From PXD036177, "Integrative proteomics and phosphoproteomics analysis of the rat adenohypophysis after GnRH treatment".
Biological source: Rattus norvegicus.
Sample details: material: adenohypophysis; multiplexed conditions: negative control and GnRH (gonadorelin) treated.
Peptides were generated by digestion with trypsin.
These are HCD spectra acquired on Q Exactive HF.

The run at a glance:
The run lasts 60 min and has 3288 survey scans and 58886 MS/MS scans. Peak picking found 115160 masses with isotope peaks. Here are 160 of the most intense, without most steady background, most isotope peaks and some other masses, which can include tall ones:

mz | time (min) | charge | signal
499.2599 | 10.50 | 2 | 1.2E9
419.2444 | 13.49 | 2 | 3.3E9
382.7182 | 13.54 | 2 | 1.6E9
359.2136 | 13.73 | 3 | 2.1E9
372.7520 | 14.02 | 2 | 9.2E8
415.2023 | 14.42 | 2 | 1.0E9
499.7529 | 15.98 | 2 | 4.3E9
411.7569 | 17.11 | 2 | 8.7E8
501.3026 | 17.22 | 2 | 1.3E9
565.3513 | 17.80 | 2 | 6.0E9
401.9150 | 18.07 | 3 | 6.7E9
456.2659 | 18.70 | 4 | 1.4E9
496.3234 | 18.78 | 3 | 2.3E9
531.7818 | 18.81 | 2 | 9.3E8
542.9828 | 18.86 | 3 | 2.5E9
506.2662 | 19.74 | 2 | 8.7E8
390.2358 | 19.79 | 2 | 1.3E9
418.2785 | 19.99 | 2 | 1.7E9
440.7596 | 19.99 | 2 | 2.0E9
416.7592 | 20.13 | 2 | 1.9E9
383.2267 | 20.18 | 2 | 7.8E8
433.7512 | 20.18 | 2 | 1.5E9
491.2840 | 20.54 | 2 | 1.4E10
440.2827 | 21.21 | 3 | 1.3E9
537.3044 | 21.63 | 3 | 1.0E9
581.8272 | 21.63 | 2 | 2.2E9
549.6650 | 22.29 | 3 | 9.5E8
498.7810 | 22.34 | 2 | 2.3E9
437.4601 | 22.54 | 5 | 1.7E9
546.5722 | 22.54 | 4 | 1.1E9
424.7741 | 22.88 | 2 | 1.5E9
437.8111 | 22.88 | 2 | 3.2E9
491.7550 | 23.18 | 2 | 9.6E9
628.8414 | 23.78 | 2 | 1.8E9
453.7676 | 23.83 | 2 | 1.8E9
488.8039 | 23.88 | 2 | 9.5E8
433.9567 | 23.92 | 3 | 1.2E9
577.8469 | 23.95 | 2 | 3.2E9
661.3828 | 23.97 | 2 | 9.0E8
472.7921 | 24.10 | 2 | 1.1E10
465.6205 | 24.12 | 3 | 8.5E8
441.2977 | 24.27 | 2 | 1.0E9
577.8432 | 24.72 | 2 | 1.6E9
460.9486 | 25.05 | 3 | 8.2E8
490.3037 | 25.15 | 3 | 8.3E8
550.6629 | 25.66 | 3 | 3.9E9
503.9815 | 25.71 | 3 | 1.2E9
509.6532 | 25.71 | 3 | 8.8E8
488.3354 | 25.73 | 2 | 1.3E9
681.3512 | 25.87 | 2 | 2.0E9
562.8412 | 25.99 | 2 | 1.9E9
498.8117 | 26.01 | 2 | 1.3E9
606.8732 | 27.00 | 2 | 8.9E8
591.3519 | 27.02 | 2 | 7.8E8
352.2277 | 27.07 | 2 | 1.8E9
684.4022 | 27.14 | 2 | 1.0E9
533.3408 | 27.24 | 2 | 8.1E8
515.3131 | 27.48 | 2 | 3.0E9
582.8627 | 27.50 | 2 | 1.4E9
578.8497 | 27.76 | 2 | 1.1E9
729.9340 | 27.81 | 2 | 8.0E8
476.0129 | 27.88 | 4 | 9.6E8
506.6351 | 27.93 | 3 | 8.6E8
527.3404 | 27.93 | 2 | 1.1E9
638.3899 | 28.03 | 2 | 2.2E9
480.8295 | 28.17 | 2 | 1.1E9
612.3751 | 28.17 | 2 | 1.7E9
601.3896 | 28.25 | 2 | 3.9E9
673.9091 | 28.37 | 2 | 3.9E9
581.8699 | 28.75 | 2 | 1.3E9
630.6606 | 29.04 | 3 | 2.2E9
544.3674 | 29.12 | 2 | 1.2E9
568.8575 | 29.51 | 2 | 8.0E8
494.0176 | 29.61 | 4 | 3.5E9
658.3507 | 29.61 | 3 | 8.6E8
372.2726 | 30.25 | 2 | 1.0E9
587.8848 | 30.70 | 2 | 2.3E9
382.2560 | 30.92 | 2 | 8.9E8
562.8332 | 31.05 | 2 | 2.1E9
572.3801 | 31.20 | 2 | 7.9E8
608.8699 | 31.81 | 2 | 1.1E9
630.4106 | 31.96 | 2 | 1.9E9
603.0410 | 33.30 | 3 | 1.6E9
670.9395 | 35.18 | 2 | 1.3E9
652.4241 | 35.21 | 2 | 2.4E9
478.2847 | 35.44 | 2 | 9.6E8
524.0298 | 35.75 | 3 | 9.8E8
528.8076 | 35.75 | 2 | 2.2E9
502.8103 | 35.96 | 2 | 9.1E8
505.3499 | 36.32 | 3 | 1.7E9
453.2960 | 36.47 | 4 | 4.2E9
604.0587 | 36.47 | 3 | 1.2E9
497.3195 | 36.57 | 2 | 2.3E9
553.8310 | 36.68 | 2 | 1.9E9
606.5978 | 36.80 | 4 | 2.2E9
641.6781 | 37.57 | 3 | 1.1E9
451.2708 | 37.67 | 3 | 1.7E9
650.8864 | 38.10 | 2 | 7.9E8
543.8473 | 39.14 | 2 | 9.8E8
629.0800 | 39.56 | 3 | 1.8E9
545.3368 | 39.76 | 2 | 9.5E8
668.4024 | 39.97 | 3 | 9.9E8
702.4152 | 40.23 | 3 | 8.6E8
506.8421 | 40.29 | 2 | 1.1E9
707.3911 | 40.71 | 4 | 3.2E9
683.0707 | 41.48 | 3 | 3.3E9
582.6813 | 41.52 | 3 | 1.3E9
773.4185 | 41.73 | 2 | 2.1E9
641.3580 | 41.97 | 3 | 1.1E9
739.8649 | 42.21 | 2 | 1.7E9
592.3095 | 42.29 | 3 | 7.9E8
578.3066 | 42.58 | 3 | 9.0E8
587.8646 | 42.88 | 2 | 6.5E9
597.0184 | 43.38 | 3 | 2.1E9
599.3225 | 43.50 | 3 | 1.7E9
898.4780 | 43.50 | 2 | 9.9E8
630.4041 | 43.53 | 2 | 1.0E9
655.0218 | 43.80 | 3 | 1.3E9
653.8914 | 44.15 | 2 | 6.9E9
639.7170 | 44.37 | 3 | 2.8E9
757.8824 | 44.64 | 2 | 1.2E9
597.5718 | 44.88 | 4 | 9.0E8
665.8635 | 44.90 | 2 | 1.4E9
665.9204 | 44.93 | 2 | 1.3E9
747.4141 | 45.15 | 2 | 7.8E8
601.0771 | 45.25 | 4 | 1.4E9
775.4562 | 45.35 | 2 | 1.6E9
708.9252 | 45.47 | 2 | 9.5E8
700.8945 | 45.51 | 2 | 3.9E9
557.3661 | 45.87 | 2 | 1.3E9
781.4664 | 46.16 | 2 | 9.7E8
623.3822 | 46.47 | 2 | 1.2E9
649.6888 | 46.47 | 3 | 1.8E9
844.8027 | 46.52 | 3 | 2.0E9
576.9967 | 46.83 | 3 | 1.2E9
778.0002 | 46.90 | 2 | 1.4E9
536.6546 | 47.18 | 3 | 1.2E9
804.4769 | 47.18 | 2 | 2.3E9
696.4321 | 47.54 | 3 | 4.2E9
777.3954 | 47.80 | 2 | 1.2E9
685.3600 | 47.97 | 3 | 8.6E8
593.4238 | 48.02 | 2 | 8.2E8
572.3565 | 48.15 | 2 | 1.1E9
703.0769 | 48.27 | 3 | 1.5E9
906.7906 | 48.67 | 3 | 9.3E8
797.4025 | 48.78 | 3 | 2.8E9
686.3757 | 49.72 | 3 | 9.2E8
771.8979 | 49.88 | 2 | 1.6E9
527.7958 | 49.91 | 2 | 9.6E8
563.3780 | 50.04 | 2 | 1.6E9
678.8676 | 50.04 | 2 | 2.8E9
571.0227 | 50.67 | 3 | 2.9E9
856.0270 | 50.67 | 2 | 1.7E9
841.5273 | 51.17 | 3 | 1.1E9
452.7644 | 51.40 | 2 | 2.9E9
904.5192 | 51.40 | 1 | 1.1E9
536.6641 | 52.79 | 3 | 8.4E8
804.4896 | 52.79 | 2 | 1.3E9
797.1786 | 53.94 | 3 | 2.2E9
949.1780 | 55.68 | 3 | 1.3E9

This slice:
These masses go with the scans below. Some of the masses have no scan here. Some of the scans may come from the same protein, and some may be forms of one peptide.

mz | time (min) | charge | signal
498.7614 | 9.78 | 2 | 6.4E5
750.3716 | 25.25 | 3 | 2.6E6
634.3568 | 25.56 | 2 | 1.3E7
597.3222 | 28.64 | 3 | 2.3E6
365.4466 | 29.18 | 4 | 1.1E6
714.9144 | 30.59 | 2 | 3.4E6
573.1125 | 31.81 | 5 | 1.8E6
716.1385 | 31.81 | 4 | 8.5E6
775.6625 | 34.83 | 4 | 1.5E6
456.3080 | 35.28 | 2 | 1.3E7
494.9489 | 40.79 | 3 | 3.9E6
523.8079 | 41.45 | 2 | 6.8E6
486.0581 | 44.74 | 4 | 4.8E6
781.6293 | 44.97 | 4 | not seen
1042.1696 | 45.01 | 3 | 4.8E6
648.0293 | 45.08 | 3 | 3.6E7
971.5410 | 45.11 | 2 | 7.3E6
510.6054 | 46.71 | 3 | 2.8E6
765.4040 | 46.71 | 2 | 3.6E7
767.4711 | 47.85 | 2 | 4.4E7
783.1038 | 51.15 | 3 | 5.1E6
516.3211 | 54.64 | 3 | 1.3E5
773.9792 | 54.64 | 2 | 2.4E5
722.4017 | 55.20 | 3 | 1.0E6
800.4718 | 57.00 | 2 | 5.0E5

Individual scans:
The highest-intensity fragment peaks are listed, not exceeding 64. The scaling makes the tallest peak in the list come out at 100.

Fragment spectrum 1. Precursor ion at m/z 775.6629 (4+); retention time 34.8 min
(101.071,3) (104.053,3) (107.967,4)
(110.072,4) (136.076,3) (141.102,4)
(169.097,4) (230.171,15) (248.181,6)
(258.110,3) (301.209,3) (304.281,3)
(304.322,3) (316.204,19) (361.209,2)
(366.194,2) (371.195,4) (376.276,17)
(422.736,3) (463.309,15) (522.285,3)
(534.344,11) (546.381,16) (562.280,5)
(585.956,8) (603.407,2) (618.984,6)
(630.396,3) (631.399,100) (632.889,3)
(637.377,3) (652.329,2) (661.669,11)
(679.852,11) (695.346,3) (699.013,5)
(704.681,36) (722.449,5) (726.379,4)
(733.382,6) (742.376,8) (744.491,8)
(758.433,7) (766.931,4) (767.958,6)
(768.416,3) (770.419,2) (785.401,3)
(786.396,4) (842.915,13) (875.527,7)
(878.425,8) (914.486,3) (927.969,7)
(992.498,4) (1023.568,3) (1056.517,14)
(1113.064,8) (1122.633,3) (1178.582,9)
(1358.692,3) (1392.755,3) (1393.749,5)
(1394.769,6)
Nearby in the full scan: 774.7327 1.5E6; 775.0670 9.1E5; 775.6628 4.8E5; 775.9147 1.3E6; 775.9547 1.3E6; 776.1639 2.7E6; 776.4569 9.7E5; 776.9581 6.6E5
Top candidate: [TMT6plex]-GRPAPGFHHGDGPGN[Deamidated]AVQEIMIPASK[TMT6plex]
Assignment confidence: almost certain
Marked peaks:
y_1: 376.276
y_2: 463.309
y_3: 534.344
y_4: 631.399
y_4++: 316.204
y_5: 744.491
y_6: 875.527
b_11: 1358.692
b_11++: 679.852
b_14++: 785.401
b_15++: 842.915
b_15+++: 562.280
b_16++: 878.425
b_16+++: 585.956
b_17++: 927.969
b_17+++: 618.984
b_18+++: 661.669
b_19++: 1056.517
b_19+++: 704.681
b_20++: 1113.064
b_20+++: 742.376
b_21++: 1178.582
PA-CO internal: 141.102
PA internal: 169.097
QE internal: 258.110
QEI internal: 371.195
Imm-Q: 101.071
Imm-M: 104.053
Imm-H: 110.072
whole tag: 230.171

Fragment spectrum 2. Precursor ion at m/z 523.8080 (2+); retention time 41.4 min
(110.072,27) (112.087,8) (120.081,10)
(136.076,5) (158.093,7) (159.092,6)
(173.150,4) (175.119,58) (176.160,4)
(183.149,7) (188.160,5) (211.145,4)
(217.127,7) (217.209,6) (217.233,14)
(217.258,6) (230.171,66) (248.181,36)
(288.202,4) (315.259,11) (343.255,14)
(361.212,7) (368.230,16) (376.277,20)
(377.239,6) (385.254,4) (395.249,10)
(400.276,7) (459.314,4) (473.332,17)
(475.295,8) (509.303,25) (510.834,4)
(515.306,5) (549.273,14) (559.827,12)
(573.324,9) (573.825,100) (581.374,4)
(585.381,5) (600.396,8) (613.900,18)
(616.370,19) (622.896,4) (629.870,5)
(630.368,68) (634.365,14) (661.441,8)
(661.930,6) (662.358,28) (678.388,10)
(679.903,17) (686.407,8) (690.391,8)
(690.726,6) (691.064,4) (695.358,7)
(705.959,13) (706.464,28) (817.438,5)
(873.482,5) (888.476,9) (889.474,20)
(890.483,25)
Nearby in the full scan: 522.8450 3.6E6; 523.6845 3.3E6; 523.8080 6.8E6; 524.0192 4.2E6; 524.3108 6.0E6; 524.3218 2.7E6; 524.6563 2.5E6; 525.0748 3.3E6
Top candidate: [TMT6plex]-MMGIPIR
Assignment confidence: almost certain
Marked peaks:
y_1: 175.119
y_2: 288.202
y_3: 385.254
y_6: 686.407
b_1: 361.212
b_3: 549.273
b_4: 662.358
y_1-NH3: 158.093
y_3-NH3: 368.230
a_4: 634.365
Imm-R-NH3: 112.087
whole tag: 230.171

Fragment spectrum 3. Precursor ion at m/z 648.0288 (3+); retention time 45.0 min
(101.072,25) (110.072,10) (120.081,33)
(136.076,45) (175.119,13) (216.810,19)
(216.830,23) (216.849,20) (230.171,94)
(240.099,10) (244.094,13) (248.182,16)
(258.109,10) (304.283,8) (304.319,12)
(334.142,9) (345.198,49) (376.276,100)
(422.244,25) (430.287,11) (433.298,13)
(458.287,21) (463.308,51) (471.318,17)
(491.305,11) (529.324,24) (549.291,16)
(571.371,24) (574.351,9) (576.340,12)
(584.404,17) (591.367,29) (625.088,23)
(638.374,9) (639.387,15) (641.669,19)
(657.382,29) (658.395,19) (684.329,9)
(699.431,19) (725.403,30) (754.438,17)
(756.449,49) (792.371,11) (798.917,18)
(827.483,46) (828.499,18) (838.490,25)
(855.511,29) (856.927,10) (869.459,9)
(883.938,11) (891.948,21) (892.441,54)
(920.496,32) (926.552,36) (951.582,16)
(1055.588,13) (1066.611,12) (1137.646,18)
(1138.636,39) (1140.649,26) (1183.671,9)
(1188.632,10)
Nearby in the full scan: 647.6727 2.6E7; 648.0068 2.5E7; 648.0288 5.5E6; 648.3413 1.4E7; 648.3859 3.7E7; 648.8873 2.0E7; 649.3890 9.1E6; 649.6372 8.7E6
Top candidate: [TMT6plex]-LQGEVVAFDYQSK[TMT6plex]
Assignment confidence: almost certain
Marked peaks:
y_1: 376.276
y_2: 463.308
y_3: 591.367
y_4: 754.438
y_5: 869.459
b_2: 471.318
b_4: 657.382
b_5: 756.449
b_6: 855.511
b_7: 926.552
b_9: 1188.632
y_3-NH3: 574.351
b_6-NH3: 838.490
AFD internal: 334.142
Imm-Q: 101.072
Imm-F: 120.081
Imm-Y: 136.076
whole tag: 230.171

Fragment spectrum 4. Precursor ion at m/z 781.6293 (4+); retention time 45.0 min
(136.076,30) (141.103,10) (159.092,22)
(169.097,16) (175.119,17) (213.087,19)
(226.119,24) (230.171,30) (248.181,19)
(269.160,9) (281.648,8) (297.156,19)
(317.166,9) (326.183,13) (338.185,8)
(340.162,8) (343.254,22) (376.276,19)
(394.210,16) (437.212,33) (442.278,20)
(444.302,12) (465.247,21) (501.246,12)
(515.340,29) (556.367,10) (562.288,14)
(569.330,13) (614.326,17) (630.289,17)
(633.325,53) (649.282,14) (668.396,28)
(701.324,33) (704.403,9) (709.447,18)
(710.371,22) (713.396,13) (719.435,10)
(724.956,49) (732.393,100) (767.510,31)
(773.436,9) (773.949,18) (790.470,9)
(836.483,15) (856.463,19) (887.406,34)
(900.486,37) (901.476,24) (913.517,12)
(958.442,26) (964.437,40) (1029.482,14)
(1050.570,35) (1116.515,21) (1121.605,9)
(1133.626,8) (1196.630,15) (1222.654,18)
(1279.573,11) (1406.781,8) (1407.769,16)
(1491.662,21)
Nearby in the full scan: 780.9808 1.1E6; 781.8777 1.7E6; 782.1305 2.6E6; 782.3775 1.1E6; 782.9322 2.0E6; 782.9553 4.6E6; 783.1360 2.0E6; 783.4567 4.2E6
Top candidate: [TMT6plex]-M[Oxidation]GQAVPAPAGAPPGGQPDYSAAWAEYYR
Assignment confidence: almost certain
Marked peaks:
y_1: 175.119
y_2: 338.185
y_3: 501.246
y_4: 630.289
y_5: 701.324
y_6: 887.406
y_7: 958.442
y_8: 1029.482
y_9: 1116.515
y_10: 1279.573
y_12: 1491.662
y_17++: 964.437
b_3: 562.288
b_4: 633.325
b_5: 732.393
b_7: 900.486
b_11: 1196.630
b_4-CH4SO: 569.330
b_5-CH4SO: 668.396
b_7-CH4SO: 836.483
b_9-H2O: 1050.570
a_5: 704.403
PA-CO internal: 141.103
PA internal: 169.097
PD internal: 213.087
QP internal: 226.119
APAG internal: 297.156
PGGQ internal: 340.162
PAPAG internal: 394.210
PPGGQ internal: 437.212
PAPAGA internal: 465.247
Imm-Y: 136.076
Imm-W: 159.092
whole tag: 230.171

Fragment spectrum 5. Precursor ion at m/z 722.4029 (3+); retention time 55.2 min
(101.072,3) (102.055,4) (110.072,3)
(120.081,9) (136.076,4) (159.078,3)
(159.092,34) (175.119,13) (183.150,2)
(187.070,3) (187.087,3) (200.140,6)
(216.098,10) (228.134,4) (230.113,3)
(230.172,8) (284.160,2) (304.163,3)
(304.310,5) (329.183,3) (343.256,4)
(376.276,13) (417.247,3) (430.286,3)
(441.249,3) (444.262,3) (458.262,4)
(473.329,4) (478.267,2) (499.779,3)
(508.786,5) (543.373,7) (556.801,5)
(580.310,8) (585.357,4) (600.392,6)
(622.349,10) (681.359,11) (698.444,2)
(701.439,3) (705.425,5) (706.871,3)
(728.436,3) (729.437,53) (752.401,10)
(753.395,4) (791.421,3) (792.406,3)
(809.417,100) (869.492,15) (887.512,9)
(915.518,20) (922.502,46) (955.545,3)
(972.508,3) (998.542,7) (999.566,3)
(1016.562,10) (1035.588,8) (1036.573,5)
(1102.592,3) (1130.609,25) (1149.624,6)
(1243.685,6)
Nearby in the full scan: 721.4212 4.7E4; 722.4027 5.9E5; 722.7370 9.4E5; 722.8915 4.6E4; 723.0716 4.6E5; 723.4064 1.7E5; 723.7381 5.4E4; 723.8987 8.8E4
Top candidate: [TMT6plex]-LSLGEWTNLIGATYIER
Assignment confidence: almost certain
Marked peaks:
y_1: 175.119
y_2: 304.163
y_3: 417.247
y_4: 580.310
y_5: 681.359
y_6: 752.401
y_7: 809.417
y_8: 922.502
y_9: 1035.588
y_10: 1149.624
b_1: 343.256
b_2: 430.286
b_3: 543.373
b_4: 600.392
b_5: 729.437
b_6: 915.518
b_7: 1016.562
b_8: 1130.609
b_9: 1243.685
a_5: 701.439
GE-CO internal: 159.078
GE internal: 187.070
NL-CO internal: 200.140
TN internal: 216.098
NL internal: 228.134
GAT internal: 230.113
TNL internal: 329.183
Imm-E: 102.055
Imm-Y: 136.076
Imm-W: 159.092
whole tag: 230.172

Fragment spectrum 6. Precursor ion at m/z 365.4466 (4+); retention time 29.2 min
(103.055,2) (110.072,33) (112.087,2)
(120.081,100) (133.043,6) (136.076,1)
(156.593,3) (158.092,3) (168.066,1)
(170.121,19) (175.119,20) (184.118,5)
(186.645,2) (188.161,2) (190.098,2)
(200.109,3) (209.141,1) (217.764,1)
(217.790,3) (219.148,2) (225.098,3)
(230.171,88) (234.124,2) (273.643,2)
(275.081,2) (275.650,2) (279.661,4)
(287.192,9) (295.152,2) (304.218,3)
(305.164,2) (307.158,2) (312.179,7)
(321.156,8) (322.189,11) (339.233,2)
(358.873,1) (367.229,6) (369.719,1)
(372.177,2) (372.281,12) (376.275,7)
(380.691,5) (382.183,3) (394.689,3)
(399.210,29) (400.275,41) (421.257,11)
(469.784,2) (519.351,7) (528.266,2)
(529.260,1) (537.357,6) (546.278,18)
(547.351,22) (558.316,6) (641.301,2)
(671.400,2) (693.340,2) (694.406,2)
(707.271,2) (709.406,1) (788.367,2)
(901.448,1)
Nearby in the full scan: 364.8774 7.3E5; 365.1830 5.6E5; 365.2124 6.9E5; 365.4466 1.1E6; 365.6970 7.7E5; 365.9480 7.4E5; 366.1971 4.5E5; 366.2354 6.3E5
Top candidate: [TMT6plex]-HC[Carbamidomethyl]NFLHVFR
Assignment confidence: almost certain
Marked peaks:
y_1: 175.119
y_2: 322.189
y_3: 421.257
y_4: 558.316
y_4++: 279.661
y_5: 671.400
b_1: 367.229
b_1++: 184.118
b_3: 641.301
b_3++: 321.156
b_4: 788.367
b_4++: 394.689
y_1-NH3: 158.092
y_2-NH3: 305.164
a_1: 339.233
Imm-H: 110.072
Imm-R-NH3: 112.087
Imm-F: 120.081
Imm-C(cam): 133.043
whole tag: 230.171

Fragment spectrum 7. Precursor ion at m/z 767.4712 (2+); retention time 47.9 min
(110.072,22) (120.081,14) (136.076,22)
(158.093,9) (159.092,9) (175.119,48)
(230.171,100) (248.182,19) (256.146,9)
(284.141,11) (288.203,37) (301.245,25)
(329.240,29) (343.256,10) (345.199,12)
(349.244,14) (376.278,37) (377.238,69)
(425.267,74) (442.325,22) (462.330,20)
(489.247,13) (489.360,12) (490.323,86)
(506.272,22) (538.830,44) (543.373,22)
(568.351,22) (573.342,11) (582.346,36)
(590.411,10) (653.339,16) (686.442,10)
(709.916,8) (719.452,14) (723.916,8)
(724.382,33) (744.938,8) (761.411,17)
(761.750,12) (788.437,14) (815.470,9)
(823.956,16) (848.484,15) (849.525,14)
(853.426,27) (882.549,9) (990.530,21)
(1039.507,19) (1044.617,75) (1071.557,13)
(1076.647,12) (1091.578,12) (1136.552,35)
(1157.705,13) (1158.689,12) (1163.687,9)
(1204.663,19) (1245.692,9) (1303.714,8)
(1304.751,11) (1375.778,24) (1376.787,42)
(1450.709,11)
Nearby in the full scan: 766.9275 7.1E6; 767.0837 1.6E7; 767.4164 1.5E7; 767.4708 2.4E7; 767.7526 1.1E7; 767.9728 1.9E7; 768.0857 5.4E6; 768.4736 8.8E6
Top candidate: [TMT6plex]-FLPVEETLK[TMT6plex]
Assignment confidence: almost certain
Marked peaks:
y_1: 376.278
y_2: 489.360
y_3: 590.411
y_4: 719.452
y_5: 848.484
y_7: 1044.617
y_8: 1157.705
b_1: 377.238
b_2: 490.323
b_4: 686.442
a_1: 349.244
a_2: 462.330
Imm-F: 120.081
whole tag: 230.171

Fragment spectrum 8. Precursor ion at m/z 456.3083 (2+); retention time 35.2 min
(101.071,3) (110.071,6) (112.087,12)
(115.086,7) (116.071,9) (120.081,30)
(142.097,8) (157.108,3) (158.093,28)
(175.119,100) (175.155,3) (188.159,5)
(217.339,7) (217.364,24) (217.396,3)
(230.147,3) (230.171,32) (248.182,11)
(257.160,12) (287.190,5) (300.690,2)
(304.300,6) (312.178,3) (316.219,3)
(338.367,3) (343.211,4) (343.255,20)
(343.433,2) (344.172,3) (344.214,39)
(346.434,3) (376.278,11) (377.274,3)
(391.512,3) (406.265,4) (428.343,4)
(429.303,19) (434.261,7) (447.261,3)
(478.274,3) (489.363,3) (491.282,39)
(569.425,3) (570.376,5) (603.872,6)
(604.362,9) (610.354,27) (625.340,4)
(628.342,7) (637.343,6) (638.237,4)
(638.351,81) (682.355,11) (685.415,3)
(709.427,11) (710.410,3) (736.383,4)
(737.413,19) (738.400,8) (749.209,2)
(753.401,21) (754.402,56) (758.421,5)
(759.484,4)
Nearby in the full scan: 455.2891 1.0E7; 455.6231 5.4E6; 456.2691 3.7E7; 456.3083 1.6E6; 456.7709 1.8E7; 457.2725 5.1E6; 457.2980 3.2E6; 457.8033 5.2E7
Top candidate: unassigned

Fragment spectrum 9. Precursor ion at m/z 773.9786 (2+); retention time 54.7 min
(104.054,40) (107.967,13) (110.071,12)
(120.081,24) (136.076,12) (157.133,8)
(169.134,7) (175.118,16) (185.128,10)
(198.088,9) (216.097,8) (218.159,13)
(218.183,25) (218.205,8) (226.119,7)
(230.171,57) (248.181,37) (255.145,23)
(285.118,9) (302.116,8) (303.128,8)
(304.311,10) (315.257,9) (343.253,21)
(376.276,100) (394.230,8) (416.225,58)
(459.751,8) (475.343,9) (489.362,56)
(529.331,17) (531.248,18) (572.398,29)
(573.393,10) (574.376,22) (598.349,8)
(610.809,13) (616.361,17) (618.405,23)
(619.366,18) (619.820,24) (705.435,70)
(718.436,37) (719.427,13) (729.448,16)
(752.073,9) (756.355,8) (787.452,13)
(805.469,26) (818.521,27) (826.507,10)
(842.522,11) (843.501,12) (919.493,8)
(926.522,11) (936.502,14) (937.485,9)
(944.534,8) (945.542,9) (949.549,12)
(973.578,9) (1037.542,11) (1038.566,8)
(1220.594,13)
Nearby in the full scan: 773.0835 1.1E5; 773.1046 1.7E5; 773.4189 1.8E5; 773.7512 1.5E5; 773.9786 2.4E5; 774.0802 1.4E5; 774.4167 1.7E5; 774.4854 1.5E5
Top candidate: [TMT6plex]-LWSLLMPTK[TMT6plex]
Assignment confidence: almost certain
Marked peaks:
y_1: 376.276
y_3: 574.376
b_1: 343.253
b_2: 529.331
b_3: 616.361
b_4: 729.448
b_5: 842.522
b_6: 973.578
b_3-H2O: 598.349
a_1: 315.257
Imm-M: 104.054
whole tag: 230.171

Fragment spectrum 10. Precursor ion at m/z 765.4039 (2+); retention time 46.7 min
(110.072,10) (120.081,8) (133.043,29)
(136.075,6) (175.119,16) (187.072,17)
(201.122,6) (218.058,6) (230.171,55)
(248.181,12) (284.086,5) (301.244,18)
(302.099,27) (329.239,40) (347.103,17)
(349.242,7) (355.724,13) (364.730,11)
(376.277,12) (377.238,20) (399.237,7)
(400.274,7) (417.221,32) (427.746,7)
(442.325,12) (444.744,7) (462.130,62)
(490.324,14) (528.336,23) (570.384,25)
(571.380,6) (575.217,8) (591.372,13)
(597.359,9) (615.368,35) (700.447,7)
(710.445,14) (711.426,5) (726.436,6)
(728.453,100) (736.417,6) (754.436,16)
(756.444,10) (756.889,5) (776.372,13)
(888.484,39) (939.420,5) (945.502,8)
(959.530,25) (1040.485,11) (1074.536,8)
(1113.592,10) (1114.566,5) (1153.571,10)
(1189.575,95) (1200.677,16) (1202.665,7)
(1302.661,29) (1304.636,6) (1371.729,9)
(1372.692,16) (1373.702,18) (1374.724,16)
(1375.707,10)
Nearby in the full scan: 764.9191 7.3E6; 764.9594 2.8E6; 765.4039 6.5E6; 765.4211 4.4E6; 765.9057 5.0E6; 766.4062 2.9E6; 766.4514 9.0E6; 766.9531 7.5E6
Top candidate: [TMT6plex]-FITYPFDQNR
Assignment confidence: almost certain
Marked peaks:
y_1: 175.119
y_3: 417.221
y_6: 776.372
y_8: 1040.485
y_9: 1153.571
b_1: 377.238
b_2: 490.324
b_3: 591.372
b_4: 754.436
b_7: 1113.592
a_1: 349.242
a_4: 726.436
precursor-NH3++: 756.889
Imm-F: 120.081
Imm-Y: 136.075
whole tag: 230.171

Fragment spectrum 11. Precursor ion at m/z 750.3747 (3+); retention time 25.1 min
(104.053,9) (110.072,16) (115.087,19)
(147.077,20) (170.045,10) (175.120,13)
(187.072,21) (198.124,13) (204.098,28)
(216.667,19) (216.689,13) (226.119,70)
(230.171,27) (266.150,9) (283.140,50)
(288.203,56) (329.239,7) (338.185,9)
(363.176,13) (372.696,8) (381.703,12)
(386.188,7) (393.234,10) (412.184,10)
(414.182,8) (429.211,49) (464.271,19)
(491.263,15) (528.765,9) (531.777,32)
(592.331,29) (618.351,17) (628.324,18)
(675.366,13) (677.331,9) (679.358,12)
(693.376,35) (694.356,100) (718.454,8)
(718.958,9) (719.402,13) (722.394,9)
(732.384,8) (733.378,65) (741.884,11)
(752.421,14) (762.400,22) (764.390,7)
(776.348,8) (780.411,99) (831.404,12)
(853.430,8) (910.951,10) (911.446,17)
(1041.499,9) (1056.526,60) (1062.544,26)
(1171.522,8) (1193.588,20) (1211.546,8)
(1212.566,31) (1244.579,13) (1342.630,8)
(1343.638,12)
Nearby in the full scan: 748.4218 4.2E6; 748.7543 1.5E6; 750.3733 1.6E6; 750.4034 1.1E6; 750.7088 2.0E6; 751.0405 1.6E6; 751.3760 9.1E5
Top candidate: [TMT6plex]-YAQTSPQGMPQHPPAPQGQ
Assignment confidence: almost certain
Marked peaks:
y_1: 147.077
y_2: 204.098
y_4: 429.211
y_7: 694.356
y_8: 831.404
y_10: 1056.526
y_10++: 528.765
y_12: 1244.579
b_1: 393.234
b_2: 464.271
b_3: 592.331
b_4: 693.376
b_5: 780.411
b_8: 1062.544
b_9: 1193.588
b_15++: 910.951
y_2-NH3: 187.072
y_4-NH3: 412.184
y_7-NH3: 677.331
b_4-H2O: 675.366
b_5-H2O: 762.400
a_5: 752.421
PQ-CO internal: 198.124
PQ internal: 226.119
PPA internal: 266.150
PQG internal: 283.140
PQH internal: 363.176
PQGM internal: 414.182
PPAPQ internal: 491.263
PQHPPA internal: 628.324
Imm-M: 104.053
Imm-H: 110.072
whole tag: 230.171
b_15++ isotope: 911.446

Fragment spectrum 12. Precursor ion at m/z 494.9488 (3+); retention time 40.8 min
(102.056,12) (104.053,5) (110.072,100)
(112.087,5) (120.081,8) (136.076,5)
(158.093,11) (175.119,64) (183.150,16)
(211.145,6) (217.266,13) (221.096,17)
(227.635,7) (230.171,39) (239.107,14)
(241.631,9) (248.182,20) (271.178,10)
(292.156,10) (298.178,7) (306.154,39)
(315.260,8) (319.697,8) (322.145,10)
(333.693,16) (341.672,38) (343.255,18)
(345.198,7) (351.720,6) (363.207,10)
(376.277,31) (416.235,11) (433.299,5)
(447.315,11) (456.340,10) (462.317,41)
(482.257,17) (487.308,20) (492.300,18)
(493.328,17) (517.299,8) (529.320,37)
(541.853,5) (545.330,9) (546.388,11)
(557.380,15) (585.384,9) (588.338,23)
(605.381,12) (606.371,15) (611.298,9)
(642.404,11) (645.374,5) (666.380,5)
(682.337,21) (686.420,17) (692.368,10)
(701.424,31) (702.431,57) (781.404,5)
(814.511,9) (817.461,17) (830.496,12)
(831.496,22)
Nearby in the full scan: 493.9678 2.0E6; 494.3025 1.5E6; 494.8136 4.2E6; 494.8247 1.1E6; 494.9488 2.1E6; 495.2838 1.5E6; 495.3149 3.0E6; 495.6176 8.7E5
Top candidate: [TMT6plex]-DHEAVPLGIFR
Assignment confidence: almost certain
Marked peaks:
y_1: 175.119
y_5: 605.381
y_6: 702.431
y_6++: 351.720
b_1: 345.198
b_2: 482.257
b_2++: 241.631
b_3: 611.298
b_3++: 306.154
b_4: 682.337
b_4++: 341.672
b_5: 781.404
y_1-NH3: 158.093
Imm-E: 102.056
Imm-H: 110.072
Imm-R-NH3: 112.087
Imm-F: 120.081
whole tag: 230.171

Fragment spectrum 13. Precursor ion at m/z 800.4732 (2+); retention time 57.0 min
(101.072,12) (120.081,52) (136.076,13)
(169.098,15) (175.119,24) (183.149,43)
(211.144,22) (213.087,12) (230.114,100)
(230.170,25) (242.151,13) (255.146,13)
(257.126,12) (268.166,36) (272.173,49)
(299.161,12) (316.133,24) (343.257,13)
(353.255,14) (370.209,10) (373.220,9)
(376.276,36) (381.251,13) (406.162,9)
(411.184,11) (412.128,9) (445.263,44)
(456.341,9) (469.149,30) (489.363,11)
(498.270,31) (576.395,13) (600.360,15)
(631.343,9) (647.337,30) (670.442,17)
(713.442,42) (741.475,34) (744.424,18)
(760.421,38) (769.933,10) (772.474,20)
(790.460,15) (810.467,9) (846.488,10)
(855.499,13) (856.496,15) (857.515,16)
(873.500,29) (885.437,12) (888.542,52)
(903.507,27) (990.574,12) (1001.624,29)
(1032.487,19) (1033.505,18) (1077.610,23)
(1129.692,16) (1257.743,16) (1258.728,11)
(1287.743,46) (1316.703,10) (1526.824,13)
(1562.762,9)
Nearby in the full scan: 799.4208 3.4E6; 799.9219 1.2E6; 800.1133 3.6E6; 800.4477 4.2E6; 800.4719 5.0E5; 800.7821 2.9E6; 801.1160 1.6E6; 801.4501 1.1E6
Top candidate: [TMT6plex]-LIVDAFLQQLPN
Assignment confidence: almost certain
Marked peaks:
y_2: 230.114
b_1: 343.257
b_2: 456.341
b_4: 670.442
b_5: 741.475
b_6: 888.542
b_7: 1001.624
b_8: 1129.692
b_9: 1257.743
y_2-NH3: 213.087
LQQ internal: 370.209
Imm-Q: 101.072
Imm-F: 120.081
whole tag: 230.170

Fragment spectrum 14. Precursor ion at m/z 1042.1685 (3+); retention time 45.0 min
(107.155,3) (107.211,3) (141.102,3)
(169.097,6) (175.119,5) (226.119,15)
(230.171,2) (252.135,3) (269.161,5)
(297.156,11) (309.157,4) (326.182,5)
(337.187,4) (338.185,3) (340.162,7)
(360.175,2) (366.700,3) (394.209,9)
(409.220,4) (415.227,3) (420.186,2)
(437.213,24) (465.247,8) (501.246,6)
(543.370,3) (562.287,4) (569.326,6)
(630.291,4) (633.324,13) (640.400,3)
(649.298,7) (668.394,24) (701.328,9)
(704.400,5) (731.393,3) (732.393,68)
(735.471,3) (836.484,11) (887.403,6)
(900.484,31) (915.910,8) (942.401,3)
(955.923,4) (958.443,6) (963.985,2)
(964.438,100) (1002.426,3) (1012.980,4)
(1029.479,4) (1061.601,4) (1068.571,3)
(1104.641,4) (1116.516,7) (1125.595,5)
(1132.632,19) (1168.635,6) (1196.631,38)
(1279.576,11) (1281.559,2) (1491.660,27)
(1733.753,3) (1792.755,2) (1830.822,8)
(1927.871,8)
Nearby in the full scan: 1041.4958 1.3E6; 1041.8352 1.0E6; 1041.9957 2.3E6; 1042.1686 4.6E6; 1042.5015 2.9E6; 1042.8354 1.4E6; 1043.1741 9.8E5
Top candidate: [TMT6plex]-M[Oxidation]GQAVPAPAGAPPGGQPDYSAAWAEYYR with an M+1 precursor
Assignment confidence: almost certain
Marked peaks:
y_1: 175.119
y_2: 338.185
y_3: 501.246
y_4: 630.291
y_5: 701.328
y_6: 887.403
y_7: 958.443
y_8: 1029.479
y_9: 1116.516
y_10: 1279.576
y_12: 1491.660
y_15: 1733.753
y_16: 1830.822
y_16++: 915.910
y_17: 1927.871
y_17++: 964.438
b_3: 562.287
b_4: 633.324
b_5: 732.393
b_7: 900.484
b_9: 1068.571
b_10: 1125.595
b_11: 1196.631
y_17-NH3++: 955.923
b_4-CH4SO: 569.326
b_5-CH4SO: 668.394
b_7-CH4SO: 836.484
b_10-CH4SO: 1061.601
b_11-CH4SO: 1132.632
a_5: 704.400
a_11: 1168.635
PA-CO internal: 141.102
PA internal: 169.097
QP internal: 226.119
PPG internal: 252.135
APAG internal: 297.156
PPGG internal: 309.157
PAPA internal: 337.187
PGGQ internal: 340.162
PAPAG internal: 394.209
PPGGQ internal: 437.213
PAPAGA internal: 465.247
whole tag: 230.171

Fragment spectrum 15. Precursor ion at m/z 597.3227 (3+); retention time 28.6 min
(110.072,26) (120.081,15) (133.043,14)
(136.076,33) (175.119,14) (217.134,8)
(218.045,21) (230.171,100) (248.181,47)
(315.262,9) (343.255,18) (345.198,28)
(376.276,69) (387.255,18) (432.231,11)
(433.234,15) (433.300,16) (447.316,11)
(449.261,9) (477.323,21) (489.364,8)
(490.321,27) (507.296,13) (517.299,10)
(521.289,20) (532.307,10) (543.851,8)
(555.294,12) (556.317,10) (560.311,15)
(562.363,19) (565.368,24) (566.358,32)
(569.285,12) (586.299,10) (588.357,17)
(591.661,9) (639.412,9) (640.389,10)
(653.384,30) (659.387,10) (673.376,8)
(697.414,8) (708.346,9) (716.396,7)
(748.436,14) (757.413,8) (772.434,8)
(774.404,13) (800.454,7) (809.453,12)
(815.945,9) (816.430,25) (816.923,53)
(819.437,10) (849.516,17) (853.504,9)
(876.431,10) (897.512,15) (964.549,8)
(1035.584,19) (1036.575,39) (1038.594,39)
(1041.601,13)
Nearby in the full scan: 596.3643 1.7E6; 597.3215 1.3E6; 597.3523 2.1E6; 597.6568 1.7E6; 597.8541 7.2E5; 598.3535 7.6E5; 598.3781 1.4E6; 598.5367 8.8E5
Top candidate: [TMT6plex]-YRPSC[Carbamidomethyl]PFYNK[TMT6plex]
Assignment confidence: almost certain
Marked peaks:
y_1: 376.276
y_2: 490.321
y_3: 653.384
y_4: 800.454
y_5: 897.512
y_5++: 449.261
b_7++: 569.285
b_2-NH3: 532.307
b_4-NH3: 716.396
b_5-NH3: 876.431
Imm-F: 120.081
Imm-C(cam): 133.043
Imm-Y: 136.076
whole tag: 230.171

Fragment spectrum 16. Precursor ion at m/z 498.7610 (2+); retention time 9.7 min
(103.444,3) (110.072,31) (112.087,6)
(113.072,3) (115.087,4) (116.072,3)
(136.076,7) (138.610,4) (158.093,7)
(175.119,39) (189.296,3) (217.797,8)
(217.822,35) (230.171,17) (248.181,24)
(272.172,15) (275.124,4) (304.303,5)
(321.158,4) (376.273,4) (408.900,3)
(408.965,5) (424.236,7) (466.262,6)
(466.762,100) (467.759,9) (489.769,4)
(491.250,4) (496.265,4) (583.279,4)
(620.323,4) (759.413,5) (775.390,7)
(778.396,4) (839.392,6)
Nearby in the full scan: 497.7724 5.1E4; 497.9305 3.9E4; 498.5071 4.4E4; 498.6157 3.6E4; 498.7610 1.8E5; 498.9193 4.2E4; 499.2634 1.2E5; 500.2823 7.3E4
Top candidate: none found

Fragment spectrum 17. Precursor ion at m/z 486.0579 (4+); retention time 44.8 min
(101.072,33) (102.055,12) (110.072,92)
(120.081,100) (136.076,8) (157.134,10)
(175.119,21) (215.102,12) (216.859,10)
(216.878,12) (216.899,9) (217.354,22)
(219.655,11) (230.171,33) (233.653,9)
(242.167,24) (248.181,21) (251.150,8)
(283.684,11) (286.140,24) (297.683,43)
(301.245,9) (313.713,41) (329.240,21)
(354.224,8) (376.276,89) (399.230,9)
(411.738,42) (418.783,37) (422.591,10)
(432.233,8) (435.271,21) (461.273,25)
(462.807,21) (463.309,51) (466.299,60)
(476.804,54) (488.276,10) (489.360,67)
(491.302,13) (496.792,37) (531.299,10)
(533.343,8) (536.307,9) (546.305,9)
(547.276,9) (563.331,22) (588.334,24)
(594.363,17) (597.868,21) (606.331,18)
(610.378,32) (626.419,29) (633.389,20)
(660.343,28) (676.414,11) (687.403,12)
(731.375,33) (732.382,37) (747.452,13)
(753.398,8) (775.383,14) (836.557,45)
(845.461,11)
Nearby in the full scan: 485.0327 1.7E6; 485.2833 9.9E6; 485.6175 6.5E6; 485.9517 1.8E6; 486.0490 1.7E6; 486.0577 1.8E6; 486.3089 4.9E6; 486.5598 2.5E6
Top candidate: [TMT6plex]-VHQLDVAIPLHLK[TMT6plex]
Assignment confidence: almost certain
Marked peaks:
y_1: 376.276
y_2: 489.360
y_3: 626.419
y_3++: 313.713
y_5: 836.557
y_5++: 418.783
b_1: 329.240
b_2: 466.299
b_2++: 233.653
b_3: 594.363
b_3++: 297.683
b_4++: 354.224
b_5++: 411.738
b_6++: 461.273
b_7++: 496.792
b_7-NH3++: 488.276
a_1: 301.245
DV internal: 215.102
LH internal: 251.150
DVA internal: 286.140
Imm-Q: 101.072
Imm-H: 110.072
whole tag: 230.171

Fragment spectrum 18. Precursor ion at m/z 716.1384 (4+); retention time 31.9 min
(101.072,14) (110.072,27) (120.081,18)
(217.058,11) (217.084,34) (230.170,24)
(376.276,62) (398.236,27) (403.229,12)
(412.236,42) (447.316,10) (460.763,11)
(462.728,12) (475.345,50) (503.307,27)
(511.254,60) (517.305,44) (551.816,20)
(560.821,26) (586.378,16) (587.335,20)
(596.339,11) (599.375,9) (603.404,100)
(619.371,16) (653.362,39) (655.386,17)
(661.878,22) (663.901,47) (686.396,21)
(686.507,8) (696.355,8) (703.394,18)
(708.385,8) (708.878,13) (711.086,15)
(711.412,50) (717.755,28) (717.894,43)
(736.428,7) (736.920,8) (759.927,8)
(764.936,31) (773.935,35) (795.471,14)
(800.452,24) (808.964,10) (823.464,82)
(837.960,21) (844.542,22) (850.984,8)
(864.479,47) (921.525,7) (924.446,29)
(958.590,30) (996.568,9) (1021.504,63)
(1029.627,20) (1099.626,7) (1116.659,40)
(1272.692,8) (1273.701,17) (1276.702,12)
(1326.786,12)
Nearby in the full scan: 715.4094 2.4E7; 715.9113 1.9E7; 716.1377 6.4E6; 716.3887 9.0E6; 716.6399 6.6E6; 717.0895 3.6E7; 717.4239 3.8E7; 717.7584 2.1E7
Top candidate: [TMT6plex]-K[TMT6plex]VPPQNDSFGAQLPPMHQQQR
Assignment confidence: highly likely
Marked peaks:
y_5: 696.355
y_7: 924.446
y_7++: 462.728
y_8: 1021.504
y_8++: 511.254
b_2: 686.507
b_7++: 619.371
b_9++: 736.428
b_10++: 764.936
b_11++: 800.452
b_12++: 864.479
Imm-Q: 101.072
Imm-H: 110.072
Imm-F: 120.081
whole tag: 230.170
Probably co-isolated: [TMT6plex]-LQQSHPLSANQIQVK[TMT6plex] (3+, m/z 717.09): y_1 376.276, y_2 475.345, b_3 599.375, y_3 603.404, b_5 823.464, y_6 958.590, y_7 1029.627, y_8 1116.659

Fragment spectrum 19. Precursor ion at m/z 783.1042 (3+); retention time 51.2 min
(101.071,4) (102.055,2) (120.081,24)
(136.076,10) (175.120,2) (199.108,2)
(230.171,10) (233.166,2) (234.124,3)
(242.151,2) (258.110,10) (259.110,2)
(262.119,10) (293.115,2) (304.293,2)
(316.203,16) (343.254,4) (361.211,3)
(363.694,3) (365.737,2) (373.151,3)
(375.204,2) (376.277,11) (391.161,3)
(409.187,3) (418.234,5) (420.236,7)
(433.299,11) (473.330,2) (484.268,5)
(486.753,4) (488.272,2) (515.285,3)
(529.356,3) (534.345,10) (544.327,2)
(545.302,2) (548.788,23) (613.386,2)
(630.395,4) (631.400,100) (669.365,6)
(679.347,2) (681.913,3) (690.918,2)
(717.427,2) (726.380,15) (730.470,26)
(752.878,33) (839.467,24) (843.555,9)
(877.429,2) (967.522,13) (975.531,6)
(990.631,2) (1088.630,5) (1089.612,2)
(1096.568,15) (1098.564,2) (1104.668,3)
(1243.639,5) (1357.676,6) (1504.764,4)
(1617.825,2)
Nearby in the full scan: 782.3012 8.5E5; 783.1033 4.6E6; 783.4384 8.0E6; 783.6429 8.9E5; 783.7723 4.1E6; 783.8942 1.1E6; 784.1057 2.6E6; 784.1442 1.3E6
Top candidate: [TMT6plex]-MGPPGGLQEFNFIVPTGK[TMT6plex]
Assignment confidence: almost certain
Marked peaks:
y_1: 376.277
y_2: 433.299
y_3: 534.345
y_4: 631.400
y_4++: 316.203
y_5: 730.470
y_5++: 365.737
y_6: 843.555
y_7: 990.631
y_8: 1104.668
b_1: 361.211
b_2: 418.234
b_3: 515.285
b_5: 669.365
b_6: 726.380
b_7: 839.467
b_8: 967.522
b_9: 1096.568
b_10: 1243.639
b_11: 1357.676
b_12: 1504.764
b_13: 1617.825
y_4-H2O: 613.386
y_8-NH3++: 544.327
PT internal: 199.108
FN-CO internal: 234.124
LQ internal: 242.151
QE internal: 258.110
FN internal: 262.119
EFN-H2O internal: 373.151
NFI internal: 375.204
EFN internal: 391.161
FNF internal: 409.187
Imm-Q: 101.071
Imm-E: 102.055
Imm-F: 120.081
whole tag: 230.171

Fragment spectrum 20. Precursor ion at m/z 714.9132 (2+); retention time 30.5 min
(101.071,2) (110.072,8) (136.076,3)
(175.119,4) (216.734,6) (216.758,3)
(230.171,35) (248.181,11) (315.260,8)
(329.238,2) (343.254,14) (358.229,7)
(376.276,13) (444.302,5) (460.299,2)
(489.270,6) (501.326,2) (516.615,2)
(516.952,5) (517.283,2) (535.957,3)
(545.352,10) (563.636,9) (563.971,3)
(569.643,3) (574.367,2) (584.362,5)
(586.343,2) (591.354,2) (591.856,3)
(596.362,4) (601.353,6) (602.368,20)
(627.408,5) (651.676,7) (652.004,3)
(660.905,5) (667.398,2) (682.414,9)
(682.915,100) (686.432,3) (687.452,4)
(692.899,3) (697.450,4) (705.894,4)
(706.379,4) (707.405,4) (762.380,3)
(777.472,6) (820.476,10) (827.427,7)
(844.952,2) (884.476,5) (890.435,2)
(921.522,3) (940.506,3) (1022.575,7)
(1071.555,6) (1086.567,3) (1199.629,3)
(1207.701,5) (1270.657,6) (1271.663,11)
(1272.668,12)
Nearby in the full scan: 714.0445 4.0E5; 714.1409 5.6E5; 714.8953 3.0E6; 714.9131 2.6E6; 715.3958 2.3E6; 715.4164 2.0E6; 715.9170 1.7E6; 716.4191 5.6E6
Top candidate: [TMT6plex]-ITTPYM[Oxidation]TK[TMT6plex]
Assignment confidence: highly likely
Marked peaks:
y_1: 376.276
y_5: 884.476
y_7: 1086.567
b_1: 343.254
b_2: 444.302
b_3: 545.352
y_2-NH3: 460.299
y_5-CH4SO: 820.476
y_6-CH4SO: 921.522
y_7-CH4SO: 1022.575
a_1: 315.260
precursor-CH4SO++: 682.915
Imm-Y: 136.076
whole tag: 230.171

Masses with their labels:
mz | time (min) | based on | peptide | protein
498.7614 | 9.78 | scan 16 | unassigned | -
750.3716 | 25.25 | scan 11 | [TMT6plex]-YAQTSPQGMPQHPPAPQGQ | Fubp1
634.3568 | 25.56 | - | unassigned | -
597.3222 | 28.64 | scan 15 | [TMT6plex]-YRPSC[Carbamidomethyl]PFYNK[TMT6plex] | Zrsr2-ps1
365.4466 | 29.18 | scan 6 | [TMT6plex]-HC[Carbamidomethyl]NFLHVFR | Zrsr2-ps1
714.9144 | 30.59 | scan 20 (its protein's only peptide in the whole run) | [TMT6plex]-ITTPYM[Oxidation]TK[TMT6plex] | Polr2f (rests on one peptide)
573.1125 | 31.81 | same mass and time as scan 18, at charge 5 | [TMT6plex]-K[TMT6plex]VPPQNDSFGAQLPPMHQQQR | Fubp1
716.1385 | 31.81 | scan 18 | [TMT6plex]-K[TMT6plex]VPPQNDSFGAQLPPMHQQQR | Fubp1
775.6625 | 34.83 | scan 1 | [TMT6plex]-GRPAPGFHHGDGPGN[Deamidated]AVQEIMIPASK[TMT6plex] | Fubp1
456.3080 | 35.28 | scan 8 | unassigned | -
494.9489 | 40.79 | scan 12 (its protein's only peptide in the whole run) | [TMT6plex]-DHEAVPLGIFR | Tpgs1 (rests on one peptide)
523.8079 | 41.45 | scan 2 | [TMT6plex]-MMGIPIR | Thnsl1
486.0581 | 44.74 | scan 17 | [TMT6plex]-VHQLDVAIPLHLK[TMT6plex] | Upf2
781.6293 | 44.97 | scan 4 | [TMT6plex]-M[Oxidation]GQAVPAPAGAPPGGQPDYSAAWAEYYR | Fubp1
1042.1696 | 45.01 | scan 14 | [TMT6plex]-M[Oxidation]GQAVPAPAGAPPGGQPDYSAAWAEYYR with an M+1 precursor | Fubp1
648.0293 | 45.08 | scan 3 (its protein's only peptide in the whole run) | [TMT6plex]-LQGEVVAFDYQSK[TMT6plex] | Lsm12 (rests on one peptide)
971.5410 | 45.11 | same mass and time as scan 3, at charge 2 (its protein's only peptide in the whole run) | [TMT6plex]-LQGEVVAFDYQSK[TMT6plex] | Lsm12 (rests on one peptide)
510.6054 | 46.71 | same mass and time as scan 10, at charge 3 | [TMT6plex]-FITYPFDQNR | Paf1
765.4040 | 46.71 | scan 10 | [TMT6plex]-FITYPFDQNR | Paf1
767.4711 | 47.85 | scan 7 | [TMT6plex]-FLPVEETLK[TMT6plex] | Paf1
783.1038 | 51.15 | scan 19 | [TMT6plex]-MGPPGGLQEFNFIVPTGK[TMT6plex] | Fubp1
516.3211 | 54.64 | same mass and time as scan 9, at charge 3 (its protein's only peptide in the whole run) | [TMT6plex]-LWSLLMPTK[TMT6plex] | Elmod2 (rests on one peptide)
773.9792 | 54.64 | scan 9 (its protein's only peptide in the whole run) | [TMT6plex]-LWSLLMPTK[TMT6plex] | Elmod2 (rests on one peptide)
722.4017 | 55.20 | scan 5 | [TMT6plex]-LSLGEWTNLIGATYIER | Thnsl1
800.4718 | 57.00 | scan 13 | [TMT6plex]-LIVDAFLQQLPN | Upf2

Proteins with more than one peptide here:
- Scans 1, 4, 11, 14, 18 and 19: 5 peptides of Far upstream element-binding protein 1 (Fubp1, Q32PX7). These scans cover residues 73-93, 166-191, 365-382, 588-615 and 621-639 of its 639 residues.
- Scans 2 and 5: 2 peptides of Threonine synthase-like 1 (Thnsl1, E9PTK4). These scans cover residues 275-291 and 522-528 of its 745 residues.
- Scans 6 and 15: 2 peptides of Zinc finger (CCCH type), RNA binding motif and serine/arginine rich 1 (Zrsr2-ps1, Q5RK33). These scans cover residues 160-169 and 317-325 of its 428 residues.
- Scans 7 and 10: 2 peptides of RNA polymerase II-associated factor 1 homolog (Paf1, Q4V886). These scans cover residues 48-57 and 261-269 of its 535 residues.
- Scans 13 and 17: 2 peptides of UPF2, regulator of nonsense mediated mRNA decay (Upf2, A0ABK0L3P4). These scans cover residues 572-583 and 1140-1152 of its 1277 residues.